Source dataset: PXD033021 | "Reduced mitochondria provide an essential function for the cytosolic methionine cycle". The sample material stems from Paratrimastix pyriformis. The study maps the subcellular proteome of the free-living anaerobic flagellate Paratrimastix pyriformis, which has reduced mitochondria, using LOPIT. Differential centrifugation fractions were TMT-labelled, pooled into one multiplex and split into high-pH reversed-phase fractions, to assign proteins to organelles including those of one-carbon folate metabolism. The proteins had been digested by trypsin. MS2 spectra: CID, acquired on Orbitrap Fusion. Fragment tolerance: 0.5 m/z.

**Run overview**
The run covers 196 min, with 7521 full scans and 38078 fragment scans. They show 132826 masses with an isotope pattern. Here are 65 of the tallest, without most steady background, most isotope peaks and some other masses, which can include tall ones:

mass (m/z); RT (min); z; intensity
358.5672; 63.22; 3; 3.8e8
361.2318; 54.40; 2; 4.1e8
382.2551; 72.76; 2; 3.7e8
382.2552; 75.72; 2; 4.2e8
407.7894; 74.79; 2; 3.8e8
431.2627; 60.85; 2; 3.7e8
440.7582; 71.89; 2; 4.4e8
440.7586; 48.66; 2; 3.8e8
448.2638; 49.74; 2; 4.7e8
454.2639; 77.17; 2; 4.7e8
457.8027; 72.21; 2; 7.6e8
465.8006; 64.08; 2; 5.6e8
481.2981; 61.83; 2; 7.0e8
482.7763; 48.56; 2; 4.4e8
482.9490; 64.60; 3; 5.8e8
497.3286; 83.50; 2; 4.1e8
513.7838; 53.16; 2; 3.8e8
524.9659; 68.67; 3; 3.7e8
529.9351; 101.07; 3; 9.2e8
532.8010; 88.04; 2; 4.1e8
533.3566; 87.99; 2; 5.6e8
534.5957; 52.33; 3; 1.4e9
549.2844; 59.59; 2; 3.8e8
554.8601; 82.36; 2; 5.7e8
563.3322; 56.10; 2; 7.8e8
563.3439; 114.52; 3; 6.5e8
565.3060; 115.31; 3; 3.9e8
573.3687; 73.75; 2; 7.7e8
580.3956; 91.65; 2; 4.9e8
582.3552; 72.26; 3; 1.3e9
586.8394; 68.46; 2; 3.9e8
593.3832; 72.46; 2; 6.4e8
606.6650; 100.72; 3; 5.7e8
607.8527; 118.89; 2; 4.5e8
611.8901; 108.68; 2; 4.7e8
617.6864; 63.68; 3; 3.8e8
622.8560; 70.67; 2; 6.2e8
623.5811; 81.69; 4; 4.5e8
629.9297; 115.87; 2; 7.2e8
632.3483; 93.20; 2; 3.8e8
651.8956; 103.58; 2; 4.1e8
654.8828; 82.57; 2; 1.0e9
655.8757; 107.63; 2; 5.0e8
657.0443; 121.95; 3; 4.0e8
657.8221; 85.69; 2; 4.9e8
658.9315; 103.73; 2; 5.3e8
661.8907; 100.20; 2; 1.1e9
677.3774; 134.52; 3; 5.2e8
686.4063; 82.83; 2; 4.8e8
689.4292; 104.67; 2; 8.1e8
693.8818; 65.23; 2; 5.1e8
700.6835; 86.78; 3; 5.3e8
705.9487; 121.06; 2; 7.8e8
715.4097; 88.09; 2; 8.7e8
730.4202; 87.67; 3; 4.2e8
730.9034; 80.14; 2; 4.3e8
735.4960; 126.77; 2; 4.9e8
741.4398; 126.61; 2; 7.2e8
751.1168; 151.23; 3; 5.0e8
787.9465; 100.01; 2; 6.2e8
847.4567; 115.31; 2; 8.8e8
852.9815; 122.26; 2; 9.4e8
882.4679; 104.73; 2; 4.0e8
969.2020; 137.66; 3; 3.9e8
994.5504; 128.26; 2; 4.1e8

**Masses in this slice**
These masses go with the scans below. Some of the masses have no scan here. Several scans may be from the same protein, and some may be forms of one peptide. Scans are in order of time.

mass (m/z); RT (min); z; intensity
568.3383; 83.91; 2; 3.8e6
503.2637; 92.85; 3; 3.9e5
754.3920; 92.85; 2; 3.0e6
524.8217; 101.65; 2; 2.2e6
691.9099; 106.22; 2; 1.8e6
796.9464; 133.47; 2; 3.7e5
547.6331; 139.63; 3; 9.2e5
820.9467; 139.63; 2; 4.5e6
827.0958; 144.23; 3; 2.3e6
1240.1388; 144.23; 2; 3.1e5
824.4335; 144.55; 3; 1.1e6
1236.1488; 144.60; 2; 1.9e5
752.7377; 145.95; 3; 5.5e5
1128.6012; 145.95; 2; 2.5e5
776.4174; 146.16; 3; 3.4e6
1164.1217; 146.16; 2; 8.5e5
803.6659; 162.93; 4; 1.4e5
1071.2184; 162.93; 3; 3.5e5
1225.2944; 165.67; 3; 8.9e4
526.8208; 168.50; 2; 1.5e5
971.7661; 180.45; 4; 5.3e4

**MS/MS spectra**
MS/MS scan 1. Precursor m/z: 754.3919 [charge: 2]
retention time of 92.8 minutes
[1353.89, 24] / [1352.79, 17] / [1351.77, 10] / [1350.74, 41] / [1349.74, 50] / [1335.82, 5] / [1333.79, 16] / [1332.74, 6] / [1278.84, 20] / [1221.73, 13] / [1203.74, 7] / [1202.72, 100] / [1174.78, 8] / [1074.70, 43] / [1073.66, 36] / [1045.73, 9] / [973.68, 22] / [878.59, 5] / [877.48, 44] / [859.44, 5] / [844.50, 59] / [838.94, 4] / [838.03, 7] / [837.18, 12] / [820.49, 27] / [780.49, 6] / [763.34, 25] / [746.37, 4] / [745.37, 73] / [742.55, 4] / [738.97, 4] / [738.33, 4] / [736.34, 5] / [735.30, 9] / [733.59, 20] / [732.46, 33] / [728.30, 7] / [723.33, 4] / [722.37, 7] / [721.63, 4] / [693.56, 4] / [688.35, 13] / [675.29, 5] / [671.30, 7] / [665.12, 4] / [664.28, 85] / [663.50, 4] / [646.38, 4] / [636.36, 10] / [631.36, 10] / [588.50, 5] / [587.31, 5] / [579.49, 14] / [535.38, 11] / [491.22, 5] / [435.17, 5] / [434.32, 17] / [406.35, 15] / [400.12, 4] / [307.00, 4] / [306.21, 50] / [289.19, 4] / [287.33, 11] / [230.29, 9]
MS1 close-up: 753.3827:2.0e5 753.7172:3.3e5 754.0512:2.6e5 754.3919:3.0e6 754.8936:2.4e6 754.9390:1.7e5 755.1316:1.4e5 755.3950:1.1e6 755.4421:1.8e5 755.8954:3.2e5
Top hit: (tmt)-VVAATGMNEGSSR
P(correct): 95%
Protein: Kinesin-like protein (PAPYR_1299, A0ABQ8UZA0)
Peak annotations:
406.35,y4
535.38,y5
631.36,y6-H2O
745.37,prec-H2O++
763.34,y7-NH3
780.49,y7
820.49,y8-NH3
837.18,y8
838.03,y8 isotope
859.44,b7
973.68,b8
1333.79,b12

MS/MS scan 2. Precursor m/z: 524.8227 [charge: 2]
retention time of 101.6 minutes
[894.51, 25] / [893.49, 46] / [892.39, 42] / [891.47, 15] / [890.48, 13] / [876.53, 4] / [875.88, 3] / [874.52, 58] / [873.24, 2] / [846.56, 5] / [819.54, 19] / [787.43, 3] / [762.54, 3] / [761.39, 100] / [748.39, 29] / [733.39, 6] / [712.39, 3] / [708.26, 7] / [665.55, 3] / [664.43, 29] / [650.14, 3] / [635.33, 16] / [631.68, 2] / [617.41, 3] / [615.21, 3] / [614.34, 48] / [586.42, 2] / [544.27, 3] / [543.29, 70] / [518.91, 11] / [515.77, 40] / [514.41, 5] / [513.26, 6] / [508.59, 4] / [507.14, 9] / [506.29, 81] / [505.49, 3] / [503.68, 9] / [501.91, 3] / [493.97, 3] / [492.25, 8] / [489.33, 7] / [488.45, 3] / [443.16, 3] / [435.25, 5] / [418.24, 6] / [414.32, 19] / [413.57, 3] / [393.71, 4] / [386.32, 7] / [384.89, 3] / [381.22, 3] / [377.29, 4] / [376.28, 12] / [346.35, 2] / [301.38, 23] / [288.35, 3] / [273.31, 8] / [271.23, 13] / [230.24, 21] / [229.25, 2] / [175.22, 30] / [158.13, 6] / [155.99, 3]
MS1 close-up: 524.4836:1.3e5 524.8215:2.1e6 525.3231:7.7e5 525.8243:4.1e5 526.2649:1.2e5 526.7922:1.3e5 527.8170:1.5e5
Top hit: (tmt)-AIEAFLR
P(correct): 99%
Protein: Ankyrin repeat protein (PAPYR_1403, A0ABQ8UXB8)
Peak annotations:
158.13,y1-NH3
175.22,y1
271.23,y2-NH3
273.31,a1
301.38,b1
386.32,a2
414.32,b2
418.24,y3-NH3
435.25,y3
489.33,y4-NH3
506.29,y4
507.14,y4 isotope
515.77,prec-H2O++
543.29,b3
544.27,b3 isotope
614.34,b4
615.21,b4 isotope
617.41,y5-H2O
635.33,y5
733.39,a5
748.39,y6
761.39,b5
762.54,b5 isotope
874.52,b6

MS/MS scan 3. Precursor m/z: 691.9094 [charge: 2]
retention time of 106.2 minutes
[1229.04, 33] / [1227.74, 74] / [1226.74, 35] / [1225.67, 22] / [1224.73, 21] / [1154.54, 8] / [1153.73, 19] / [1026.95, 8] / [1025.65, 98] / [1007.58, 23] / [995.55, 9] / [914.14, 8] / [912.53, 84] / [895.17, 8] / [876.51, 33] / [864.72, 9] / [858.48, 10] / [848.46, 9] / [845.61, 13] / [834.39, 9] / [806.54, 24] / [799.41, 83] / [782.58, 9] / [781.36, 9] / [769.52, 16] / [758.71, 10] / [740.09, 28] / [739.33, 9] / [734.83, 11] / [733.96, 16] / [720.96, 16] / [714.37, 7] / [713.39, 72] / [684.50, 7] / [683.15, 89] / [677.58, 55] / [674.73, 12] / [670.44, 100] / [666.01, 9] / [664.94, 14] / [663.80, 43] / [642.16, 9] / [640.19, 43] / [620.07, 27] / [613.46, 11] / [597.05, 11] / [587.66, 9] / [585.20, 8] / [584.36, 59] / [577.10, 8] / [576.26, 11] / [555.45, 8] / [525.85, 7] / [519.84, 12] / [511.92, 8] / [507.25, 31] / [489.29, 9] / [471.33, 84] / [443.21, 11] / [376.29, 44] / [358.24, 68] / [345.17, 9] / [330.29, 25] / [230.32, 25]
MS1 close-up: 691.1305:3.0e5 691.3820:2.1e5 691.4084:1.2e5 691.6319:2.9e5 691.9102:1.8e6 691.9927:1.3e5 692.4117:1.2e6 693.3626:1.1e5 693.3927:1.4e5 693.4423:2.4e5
Top hit: (tmt)-QLLEYMK(tmt)
P(correct): 95%
Protein: Nicotinic receptor-associated protein 1 (PAPYR_5634, A0ABQ8ULT5)
Peak annotations:
330.29,a1
358.24,b1
376.29,y1
443.21,a2
471.33,b2
489.29,y2-H2O
507.25,y2
584.36,b3
585.20,b3 isotope
670.44,y3
683.15,prec-H2O++
713.39,b4
714.37,b4 isotope
799.41,y4
858.48,b5-H2O
876.51,b5
912.53,y5
1007.58,b6
1025.65,y6

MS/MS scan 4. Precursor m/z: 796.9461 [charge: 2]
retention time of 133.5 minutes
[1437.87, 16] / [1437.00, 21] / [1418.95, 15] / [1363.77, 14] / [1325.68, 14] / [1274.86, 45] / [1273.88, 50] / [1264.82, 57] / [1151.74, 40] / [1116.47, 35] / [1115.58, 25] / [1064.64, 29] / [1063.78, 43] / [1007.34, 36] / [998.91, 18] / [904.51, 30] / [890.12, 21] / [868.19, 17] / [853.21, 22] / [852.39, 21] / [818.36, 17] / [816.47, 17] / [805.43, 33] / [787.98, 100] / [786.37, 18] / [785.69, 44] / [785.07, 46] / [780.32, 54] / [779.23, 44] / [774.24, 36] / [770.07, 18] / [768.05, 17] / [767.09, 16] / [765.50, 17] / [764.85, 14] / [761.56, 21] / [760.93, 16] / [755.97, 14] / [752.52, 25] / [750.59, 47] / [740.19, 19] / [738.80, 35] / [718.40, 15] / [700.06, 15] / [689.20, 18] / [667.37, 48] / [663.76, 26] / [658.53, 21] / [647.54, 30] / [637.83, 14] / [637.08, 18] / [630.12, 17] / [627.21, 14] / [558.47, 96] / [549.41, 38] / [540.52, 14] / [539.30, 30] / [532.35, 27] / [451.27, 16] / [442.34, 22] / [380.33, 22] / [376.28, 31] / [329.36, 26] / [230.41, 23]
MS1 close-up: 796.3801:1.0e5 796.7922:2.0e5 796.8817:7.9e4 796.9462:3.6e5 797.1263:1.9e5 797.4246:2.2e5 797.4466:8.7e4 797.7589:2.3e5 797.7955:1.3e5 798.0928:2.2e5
Top hit: (tmt)-VISEFVNSLAER
P(correct): 99%
Protein: non-specific serine/threonine protein kinase (PAPYR_2730, A0ABQ8US20)
Peak annotations:
329.36,b1
442.34,b2
658.53,b4
689.20,y6
787.98,prec-H2O++
805.43,b5
904.51,b6
1151.74,y10
1264.82,y11
1418.95,b11

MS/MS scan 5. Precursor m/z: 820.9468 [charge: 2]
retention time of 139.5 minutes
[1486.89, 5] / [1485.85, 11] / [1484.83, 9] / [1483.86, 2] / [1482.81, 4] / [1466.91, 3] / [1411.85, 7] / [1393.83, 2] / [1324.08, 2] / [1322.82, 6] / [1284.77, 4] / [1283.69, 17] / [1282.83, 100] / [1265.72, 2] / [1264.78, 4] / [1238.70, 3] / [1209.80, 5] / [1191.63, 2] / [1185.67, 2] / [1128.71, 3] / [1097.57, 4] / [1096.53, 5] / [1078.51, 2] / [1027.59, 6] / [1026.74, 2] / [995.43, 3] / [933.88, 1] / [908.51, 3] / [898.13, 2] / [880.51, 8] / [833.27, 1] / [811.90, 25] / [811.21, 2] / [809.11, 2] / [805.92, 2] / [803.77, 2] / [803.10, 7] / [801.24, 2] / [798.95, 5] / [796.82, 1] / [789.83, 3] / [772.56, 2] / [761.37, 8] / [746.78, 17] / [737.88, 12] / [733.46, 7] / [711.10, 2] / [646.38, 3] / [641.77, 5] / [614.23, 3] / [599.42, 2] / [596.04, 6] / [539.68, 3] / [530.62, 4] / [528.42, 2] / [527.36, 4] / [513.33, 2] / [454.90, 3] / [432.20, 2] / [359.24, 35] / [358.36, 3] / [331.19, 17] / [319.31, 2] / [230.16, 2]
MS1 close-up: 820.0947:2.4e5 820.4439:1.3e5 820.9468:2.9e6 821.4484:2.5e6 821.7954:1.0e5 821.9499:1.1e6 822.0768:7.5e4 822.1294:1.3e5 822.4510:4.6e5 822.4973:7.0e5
Top hit: (tmt)-EPGTFFSTLLSGR
P(correct): 99%
Protein: Ankyrin repeat protein (PAPYR_1403, A0ABQ8UXB8)
Peak annotations:
331.19,a1
359.24,b1
432.20,y4
513.33,b3
527.36,y5-H2O
614.23,b4
646.38,y6
761.37,b5
811.90,prec-H2O++
908.51,b6
995.43,b7
1027.59,y9
1078.51,b8-H2O
1096.53,b8
1097.57,b8 isotope
1128.71,y10
1185.67,y11
1191.63,b9-H2O
1209.80,b9
1264.78,y12-H2O
1282.83,y12
1283.69,y12 isotope
1322.82,b10
1466.91,b12

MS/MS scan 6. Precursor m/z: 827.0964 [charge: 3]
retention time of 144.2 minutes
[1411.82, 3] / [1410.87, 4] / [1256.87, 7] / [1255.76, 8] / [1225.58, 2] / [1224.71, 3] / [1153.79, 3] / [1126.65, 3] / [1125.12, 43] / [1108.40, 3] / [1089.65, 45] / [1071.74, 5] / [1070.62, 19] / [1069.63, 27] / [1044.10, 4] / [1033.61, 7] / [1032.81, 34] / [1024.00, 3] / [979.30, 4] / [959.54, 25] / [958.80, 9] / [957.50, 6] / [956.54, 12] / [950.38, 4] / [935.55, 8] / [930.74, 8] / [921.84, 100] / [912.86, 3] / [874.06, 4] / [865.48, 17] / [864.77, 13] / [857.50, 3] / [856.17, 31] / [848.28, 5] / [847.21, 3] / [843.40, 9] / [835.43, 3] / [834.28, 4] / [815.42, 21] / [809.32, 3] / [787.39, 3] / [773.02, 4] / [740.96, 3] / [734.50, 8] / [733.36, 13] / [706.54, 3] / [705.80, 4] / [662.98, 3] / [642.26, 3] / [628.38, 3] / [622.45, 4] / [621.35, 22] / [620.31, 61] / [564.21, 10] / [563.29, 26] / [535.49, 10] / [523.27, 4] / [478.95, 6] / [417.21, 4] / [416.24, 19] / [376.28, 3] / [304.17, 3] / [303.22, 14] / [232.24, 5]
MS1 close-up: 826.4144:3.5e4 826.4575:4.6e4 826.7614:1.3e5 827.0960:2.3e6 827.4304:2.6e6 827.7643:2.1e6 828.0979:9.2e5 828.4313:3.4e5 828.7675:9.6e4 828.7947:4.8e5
Top hit: (tmt)-LDQQELIGEC(cam)ETTLGFIAGR
P(correct): 99%
Protein: Nicotinic receptor-associated protein 1 (PAPYR_5634, A0ABQ8ULT5)
Peak annotations:
232.24,y2
303.22,y3
416.24,y4
417.21,y4 isotope
535.49,b7++
563.29,y5
564.21,y5 isotope
620.31,y6
621.35,y6 isotope
705.80,y13++
733.36,y7
734.50,y7 isotope
773.02,b11++
815.42,a5
843.40,b5
874.06,b13++
921.84,b14-H2O++
930.74,b14++
935.55,y9
956.54,b6
957.50,b6 isotope
958.80,b15++
1032.81,b16++
1069.63,b7
1070.62,b7 isotope
1126.65,b8
1224.71,y11
1225.58,y11 isotope
1255.76,b9
1256.87,b9 isotope

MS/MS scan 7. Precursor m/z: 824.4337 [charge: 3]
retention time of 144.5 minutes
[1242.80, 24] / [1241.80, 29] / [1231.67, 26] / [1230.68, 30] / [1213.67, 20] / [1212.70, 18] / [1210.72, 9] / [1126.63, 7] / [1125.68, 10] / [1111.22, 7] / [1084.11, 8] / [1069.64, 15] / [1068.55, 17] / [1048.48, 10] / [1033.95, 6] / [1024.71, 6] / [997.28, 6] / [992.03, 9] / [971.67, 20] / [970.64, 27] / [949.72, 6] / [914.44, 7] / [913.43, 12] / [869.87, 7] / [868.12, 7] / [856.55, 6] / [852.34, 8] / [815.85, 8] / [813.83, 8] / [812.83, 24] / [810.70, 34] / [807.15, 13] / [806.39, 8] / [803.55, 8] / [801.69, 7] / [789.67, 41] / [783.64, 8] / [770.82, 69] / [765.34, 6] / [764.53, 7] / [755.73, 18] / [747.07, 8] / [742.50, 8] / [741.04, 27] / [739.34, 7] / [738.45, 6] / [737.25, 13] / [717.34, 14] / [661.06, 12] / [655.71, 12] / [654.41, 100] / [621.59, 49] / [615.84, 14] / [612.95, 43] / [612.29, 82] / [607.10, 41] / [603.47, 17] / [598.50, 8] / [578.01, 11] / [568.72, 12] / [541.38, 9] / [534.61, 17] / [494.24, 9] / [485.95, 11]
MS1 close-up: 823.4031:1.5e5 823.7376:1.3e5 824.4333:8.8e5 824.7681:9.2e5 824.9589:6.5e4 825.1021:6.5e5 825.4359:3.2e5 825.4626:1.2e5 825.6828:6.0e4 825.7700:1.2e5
Top hit: (tmt)-TPIITTGGPSSPPALDPSFTAAGS
P(correct): 90%
Protein: Uncharacterized protein (PAPYR_10355, A0ABQ8UAC9)
Peak annotations:
541.38,b3
621.59,b11++
654.41,b4
661.06,b12-H2O++
801.69,b15-H2O++
810.70,b15++
852.34,y9
856.55,b6
868.12,b16++
970.64,b8
971.67,b8 isotope
1024.71,b19-H2O++
1084.11,b20++
1212.70,y13-H2O
1230.68,y13
1231.67,y13 isotope
1241.80,b11
1242.80,b11 isotope

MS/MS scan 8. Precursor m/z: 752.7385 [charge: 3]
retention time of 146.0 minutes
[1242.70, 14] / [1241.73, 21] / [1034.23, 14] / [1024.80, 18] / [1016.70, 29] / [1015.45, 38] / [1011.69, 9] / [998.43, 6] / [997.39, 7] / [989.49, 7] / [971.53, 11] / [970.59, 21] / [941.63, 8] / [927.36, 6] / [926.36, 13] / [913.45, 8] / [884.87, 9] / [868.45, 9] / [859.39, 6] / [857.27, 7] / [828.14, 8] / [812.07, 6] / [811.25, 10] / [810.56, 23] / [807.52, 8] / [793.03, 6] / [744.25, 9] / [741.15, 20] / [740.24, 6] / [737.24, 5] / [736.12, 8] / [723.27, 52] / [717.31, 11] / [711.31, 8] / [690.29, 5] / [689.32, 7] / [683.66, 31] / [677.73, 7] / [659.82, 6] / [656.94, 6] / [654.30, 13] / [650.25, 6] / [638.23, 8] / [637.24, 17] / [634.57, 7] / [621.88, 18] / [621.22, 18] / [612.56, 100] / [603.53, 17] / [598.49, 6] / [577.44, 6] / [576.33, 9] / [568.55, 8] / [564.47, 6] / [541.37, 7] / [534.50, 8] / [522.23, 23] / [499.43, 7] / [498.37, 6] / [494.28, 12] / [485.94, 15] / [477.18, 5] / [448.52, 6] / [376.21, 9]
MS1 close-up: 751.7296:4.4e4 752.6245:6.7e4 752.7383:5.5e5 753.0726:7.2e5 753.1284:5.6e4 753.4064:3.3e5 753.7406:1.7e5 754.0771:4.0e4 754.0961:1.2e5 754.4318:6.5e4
Compared with scan 7, the neutral mass is about 215.09 Da lighter. Recurring here: that scan's b3, b4, b8, b11, b11++, b15++ and b16++. Moved by the same mass: scan 7's y9 to 637.24 (y6 here), y13 to 1015.45 (y10 here).
Top hit: (tmt)-TPIITTGGPSSPPALDPSFTA
P(correct): 90%
Protein: Uncharacterized protein (PAPYR_10355, A0ABQ8UAC9)
Peak annotations:
485.94,b8++
522.23,y5
541.37,b3
612.56,b11-H2O++
621.22,b11++
637.24,y6
638.23,y6 isotope
654.30,b4
810.56,b15++
868.45,b16++
913.45,b7
970.59,b8
971.53,b8 isotope
1015.45,y10
1024.80,b19-H2O++
1241.73,b11
1242.70,b11 isotope

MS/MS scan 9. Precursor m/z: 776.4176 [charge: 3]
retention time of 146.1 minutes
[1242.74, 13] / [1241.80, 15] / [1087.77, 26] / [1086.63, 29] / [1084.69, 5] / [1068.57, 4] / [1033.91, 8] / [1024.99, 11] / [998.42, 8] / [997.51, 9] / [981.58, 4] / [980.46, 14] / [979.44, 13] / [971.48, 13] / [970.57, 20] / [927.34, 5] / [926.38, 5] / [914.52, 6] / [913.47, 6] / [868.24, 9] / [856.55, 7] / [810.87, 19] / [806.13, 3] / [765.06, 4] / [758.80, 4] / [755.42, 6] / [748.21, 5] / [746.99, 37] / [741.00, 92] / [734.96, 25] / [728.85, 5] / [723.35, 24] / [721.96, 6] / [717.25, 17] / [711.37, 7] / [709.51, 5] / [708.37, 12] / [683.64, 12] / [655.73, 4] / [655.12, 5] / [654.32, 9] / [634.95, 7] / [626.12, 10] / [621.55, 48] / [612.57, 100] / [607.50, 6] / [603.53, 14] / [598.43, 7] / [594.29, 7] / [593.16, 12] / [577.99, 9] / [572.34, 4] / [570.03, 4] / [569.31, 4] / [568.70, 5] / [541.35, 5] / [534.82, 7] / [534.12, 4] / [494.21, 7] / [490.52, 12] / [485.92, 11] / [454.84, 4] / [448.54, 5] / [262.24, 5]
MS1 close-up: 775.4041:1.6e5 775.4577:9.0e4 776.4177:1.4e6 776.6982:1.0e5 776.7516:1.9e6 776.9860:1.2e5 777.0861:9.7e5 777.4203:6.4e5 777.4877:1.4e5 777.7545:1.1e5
Against scan 8, the neutral mass is about 71.04 Da heavier. Recurring here: that scan's b4, b7, b8, b8++, b11, b11++, b15++ and b16++. Moved by the same mass: scan 8's y5 to 593.16 (y6 here), y6 to 708.37 (y7 here), y10 to 1086.63 (y11 here).
Top hit: (tmt)-TPIITTGGPSSPPALDPSFTAA
P(correct): 90%
Protein: Uncharacterized protein (PAPYR_10355, A0ABQ8UAC9)
Peak annotations:
262.24,y3
485.92,b8++
541.35,b3
577.99,b10++
593.16,y6
612.57,b11-H2O++
621.55,b11++
654.32,b4
655.12,b4 isotope
708.37,y7
755.42,b5
810.87,b15++
856.55,b6
868.24,b16++
913.47,b7
970.57,b8
971.48,b8 isotope
1068.57,y11-H2O
1086.63,y11
1241.80,b11
1242.74,b11 isotope

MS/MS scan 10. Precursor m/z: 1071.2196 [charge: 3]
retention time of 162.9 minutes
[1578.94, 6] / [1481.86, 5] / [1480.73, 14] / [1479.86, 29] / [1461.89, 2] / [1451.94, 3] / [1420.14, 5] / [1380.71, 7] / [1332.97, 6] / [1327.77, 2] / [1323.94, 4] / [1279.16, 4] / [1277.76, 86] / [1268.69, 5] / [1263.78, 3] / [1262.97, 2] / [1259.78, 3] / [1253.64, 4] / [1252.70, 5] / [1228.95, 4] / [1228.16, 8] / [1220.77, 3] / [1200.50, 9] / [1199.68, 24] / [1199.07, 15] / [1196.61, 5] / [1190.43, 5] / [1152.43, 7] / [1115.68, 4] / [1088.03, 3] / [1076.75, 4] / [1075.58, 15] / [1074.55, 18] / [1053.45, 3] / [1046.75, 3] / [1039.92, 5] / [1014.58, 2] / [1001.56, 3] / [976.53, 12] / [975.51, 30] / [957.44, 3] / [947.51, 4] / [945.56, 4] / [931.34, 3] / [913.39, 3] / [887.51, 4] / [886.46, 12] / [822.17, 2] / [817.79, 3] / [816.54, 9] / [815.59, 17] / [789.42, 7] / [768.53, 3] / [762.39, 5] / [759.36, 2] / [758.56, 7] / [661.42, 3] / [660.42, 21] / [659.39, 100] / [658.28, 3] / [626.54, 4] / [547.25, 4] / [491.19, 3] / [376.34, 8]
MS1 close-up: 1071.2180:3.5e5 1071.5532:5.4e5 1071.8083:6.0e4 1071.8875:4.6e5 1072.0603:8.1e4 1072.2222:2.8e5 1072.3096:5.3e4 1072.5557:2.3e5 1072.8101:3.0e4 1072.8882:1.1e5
Top hit: (tmt)-AMDEIWVPSTFNVETFTQAGVPADK(tmt)
P(correct): 99%
Protein: Glycosyltransferase (PAPYR_9906, A0ABQ8UEB7)
Peak annotations:
376.34,y1
547.25,b3
658.28,b4-H2O
659.39,y4
660.42,y4 isotope
758.56,y5
789.42,b5
815.59,y6
816.54,y6 isotope
886.46,y7
887.51,y7 isotope
947.51,a6
957.44,b6-H2O
975.51,b6
976.53,b6 isotope
1014.58,y8
1074.55,b7
1075.58,b7 isotope
1115.68,y9
1199.07,b19++

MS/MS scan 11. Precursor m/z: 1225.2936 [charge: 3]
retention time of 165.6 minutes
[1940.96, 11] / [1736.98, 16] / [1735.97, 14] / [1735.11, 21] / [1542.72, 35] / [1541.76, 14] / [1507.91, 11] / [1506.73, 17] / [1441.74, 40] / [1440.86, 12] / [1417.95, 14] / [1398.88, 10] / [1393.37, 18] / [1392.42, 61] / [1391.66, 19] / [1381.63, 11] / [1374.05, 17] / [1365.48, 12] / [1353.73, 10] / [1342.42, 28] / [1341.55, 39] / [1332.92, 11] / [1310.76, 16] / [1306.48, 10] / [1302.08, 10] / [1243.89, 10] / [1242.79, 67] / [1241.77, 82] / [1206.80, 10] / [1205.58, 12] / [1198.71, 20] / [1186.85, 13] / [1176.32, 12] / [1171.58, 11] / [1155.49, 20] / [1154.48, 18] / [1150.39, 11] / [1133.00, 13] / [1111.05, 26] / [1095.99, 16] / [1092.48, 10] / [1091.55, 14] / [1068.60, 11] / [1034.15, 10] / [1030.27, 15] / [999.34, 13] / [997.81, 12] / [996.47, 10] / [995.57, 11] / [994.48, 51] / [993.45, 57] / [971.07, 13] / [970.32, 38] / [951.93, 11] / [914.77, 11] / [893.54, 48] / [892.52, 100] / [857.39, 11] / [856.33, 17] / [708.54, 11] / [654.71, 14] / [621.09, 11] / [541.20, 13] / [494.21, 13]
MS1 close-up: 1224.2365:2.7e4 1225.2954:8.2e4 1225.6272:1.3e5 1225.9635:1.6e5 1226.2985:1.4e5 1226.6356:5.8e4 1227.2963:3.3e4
Compared with scan 7, this peptide measures about 1202.58 Da heavier. Recurring here: that scan's b3, b6, b8 and b11.
Top hit: (tmt)-TPIITTGGPSSPPALDPSFTAAGSEVTPSPSFTTGV
P(correct): 90%
Protein: Uncharacterized protein (PAPYR_10355, A0ABQ8UAC9)
Peak annotations:
541.20,b3
708.54,y7
856.33,b6
857.39,b6 isotope
892.52,y9
893.54,y9 isotope
970.32,b8
993.45,y10
1154.48,b10
1155.49,b22++
1241.77,b11
1242.79,b11 isotope
1310.76,a12
1341.55,b26++
1365.48,y14
1391.66,b27++
1506.73,b14
1507.91,b14 isotope

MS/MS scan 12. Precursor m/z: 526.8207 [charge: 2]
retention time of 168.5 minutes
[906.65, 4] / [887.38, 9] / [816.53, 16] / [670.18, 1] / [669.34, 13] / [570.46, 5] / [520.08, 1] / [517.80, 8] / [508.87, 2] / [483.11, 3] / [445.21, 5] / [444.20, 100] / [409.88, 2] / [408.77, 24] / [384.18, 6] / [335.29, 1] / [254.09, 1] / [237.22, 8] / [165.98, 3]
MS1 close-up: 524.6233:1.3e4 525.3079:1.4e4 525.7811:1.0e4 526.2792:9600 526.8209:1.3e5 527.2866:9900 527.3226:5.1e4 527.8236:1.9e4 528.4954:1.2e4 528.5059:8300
Top hit: (tmt)-VAGIVFAF
P(correct): 99%
Protein: Uncharacterized protein (PAPYR_10355, A0ABQ8UAC9)
Peak annotations:
165.98,y1
237.22,y2
384.18,y3
483.11,y4
517.80,prec-H2O++
570.46,b4
669.34,b5
670.18,b5 isotope
816.53,b6
887.38,b7

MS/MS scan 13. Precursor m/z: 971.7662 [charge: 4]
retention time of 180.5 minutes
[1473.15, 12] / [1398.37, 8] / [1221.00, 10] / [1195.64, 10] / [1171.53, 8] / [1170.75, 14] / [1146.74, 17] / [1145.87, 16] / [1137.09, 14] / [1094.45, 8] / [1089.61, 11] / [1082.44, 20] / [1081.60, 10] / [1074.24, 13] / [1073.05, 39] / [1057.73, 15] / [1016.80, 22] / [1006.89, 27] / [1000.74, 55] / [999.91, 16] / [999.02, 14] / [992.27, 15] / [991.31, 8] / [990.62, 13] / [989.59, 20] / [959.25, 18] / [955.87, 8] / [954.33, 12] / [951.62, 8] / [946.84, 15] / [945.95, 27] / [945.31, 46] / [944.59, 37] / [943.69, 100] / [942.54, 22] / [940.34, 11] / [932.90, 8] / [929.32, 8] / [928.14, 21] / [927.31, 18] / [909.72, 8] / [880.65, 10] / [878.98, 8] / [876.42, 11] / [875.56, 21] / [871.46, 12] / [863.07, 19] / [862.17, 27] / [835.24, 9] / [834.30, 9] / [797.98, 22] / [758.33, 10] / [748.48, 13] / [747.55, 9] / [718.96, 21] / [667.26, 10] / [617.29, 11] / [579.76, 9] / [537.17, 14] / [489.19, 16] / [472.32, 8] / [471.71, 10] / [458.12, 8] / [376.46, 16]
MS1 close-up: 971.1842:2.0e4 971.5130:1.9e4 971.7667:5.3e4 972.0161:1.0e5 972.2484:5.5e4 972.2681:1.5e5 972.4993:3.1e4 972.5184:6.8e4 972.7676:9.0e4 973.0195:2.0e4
Top hit: (tmt)-C(cam)LC(cam)VITLQDYVQYPLDQFQLNTPDLQLK(tmt)
P(correct): 90%
Protein: Ankyrin repeat protein (PAPYR_1403, A0ABQ8UXB8)
Peak annotations:
376.46,y1
489.19,y2
617.29,y3
875.56,b5
876.42,b5 isotope
942.54,y6
943.69,b13++
951.62,y14++
991.31,y15-H2O++
992.27,b14++
1073.05,y16-H2O++ or y16-NH3++
1081.60,y16++
1089.61,b7
1145.87,y17++
1195.64,y18++
1398.37,y21++

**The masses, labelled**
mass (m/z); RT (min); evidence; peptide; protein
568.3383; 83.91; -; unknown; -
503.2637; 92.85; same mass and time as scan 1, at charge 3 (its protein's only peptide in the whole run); (tmt)-VVAATGMNEGSSR; Kinesin-like protein (A0ABQ8UZA0) (rests on one peptide)
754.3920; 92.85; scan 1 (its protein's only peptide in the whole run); (tmt)-VVAATGMNEGSSR; Kinesin-like protein (A0ABQ8UZA0) (rests on one peptide)
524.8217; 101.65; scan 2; (tmt)-AIEAFLR; Ankyrin repeat protein (A0ABQ8UXB8)
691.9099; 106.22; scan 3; (tmt)-QLLEYMK(tmt); Nicotinic receptor-associated protein 1 (A0ABQ8ULT5)
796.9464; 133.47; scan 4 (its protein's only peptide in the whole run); (tmt)-VISEFVNSLAER; non-specific serine/threonine protein kinase (A0ABQ8US20) (rests on one peptide)
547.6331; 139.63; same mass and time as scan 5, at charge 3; (tmt)-EPGTFFSTLLSGR; Ankyrin repeat protein (A0ABQ8UXB8)
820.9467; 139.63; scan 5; (tmt)-EPGTFFSTLLSGR; Ankyrin repeat protein (A0ABQ8UXB8)
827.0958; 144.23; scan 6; (tmt)-LDQQELIGEC(cam)ETTLGFIAGR; Nicotinic receptor-associated protein 1 (A0ABQ8ULT5)
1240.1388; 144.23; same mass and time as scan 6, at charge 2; (tmt)-LDQQELIGEC(cam)ETTLGFIAGR; Nicotinic receptor-associated protein 1 (A0ABQ8ULT5)
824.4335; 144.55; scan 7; (tmt)-TPIITTGGPSSPPALDPSFTAAGS; Uncharacterized protein (A0ABQ8UAC9)
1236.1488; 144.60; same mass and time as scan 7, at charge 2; (tmt)-TPIITTGGPSSPPALDPSFTAAGS; Uncharacterized protein (A0ABQ8UAC9)
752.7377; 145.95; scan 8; (tmt)-TPIITTGGPSSPPALDPSFTA; Uncharacterized protein (A0ABQ8UAC9)
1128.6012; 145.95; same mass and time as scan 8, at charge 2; (tmt)-TPIITTGGPSSPPALDPSFTA; Uncharacterized protein (A0ABQ8UAC9)
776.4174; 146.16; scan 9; (tmt)-TPIITTGGPSSPPALDPSFTAA; Uncharacterized protein (A0ABQ8UAC9)
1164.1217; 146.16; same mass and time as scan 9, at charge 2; (tmt)-TPIITTGGPSSPPALDPSFTAA; Uncharacterized protein (A0ABQ8UAC9)
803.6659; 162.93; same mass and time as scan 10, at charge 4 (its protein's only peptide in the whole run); (tmt)-AMDEIWVPSTFNVETFTQAGVPADK(tmt); Glycosyltransferase (A0ABQ8UEB7) (rests on one peptide)
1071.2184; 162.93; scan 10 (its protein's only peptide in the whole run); (tmt)-AMDEIWVPSTFNVETFTQAGVPADK(tmt); Glycosyltransferase (A0ABQ8UEB7) (rests on one peptide)
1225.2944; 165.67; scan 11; (tmt)-TPIITTGGPSSPPALDPSFTAAGSEVTPSPSFTTGV; Uncharacterized protein (A0ABQ8UAC9)
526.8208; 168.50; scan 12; (tmt)-VAGIVFAF; Uncharacterized protein (A0ABQ8UAC9)
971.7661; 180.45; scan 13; (tmt)-C(cam)LC(cam)VITLQDYVQYPLDQFQLNTPDLQLK(tmt); Ankyrin repeat protein (A0ABQ8UXB8)

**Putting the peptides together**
- Scans 2, 5 and 13: 3 peptides of Ankyrin repeat protein (PAPYR_1403, A0ABQ8UXB8). These scans cover residues 93-105, 156-183 and 321-327 of its 852 residues.
- Scans 3 and 6: 2 peptides of Nicotinic receptor-associated protein 1 (PAPYR_5634, A0ABQ8ULT5). These scans cover residues 105-124 and 484-490 of its 568 residues.
- Scans 7, 8, 9, 11 and 12: 5 peptides of Uncharacterized protein (PAPYR_10355, A0ABQ8UAC9). These scans cover residues 103-110 and 126-161 of its 161 residues.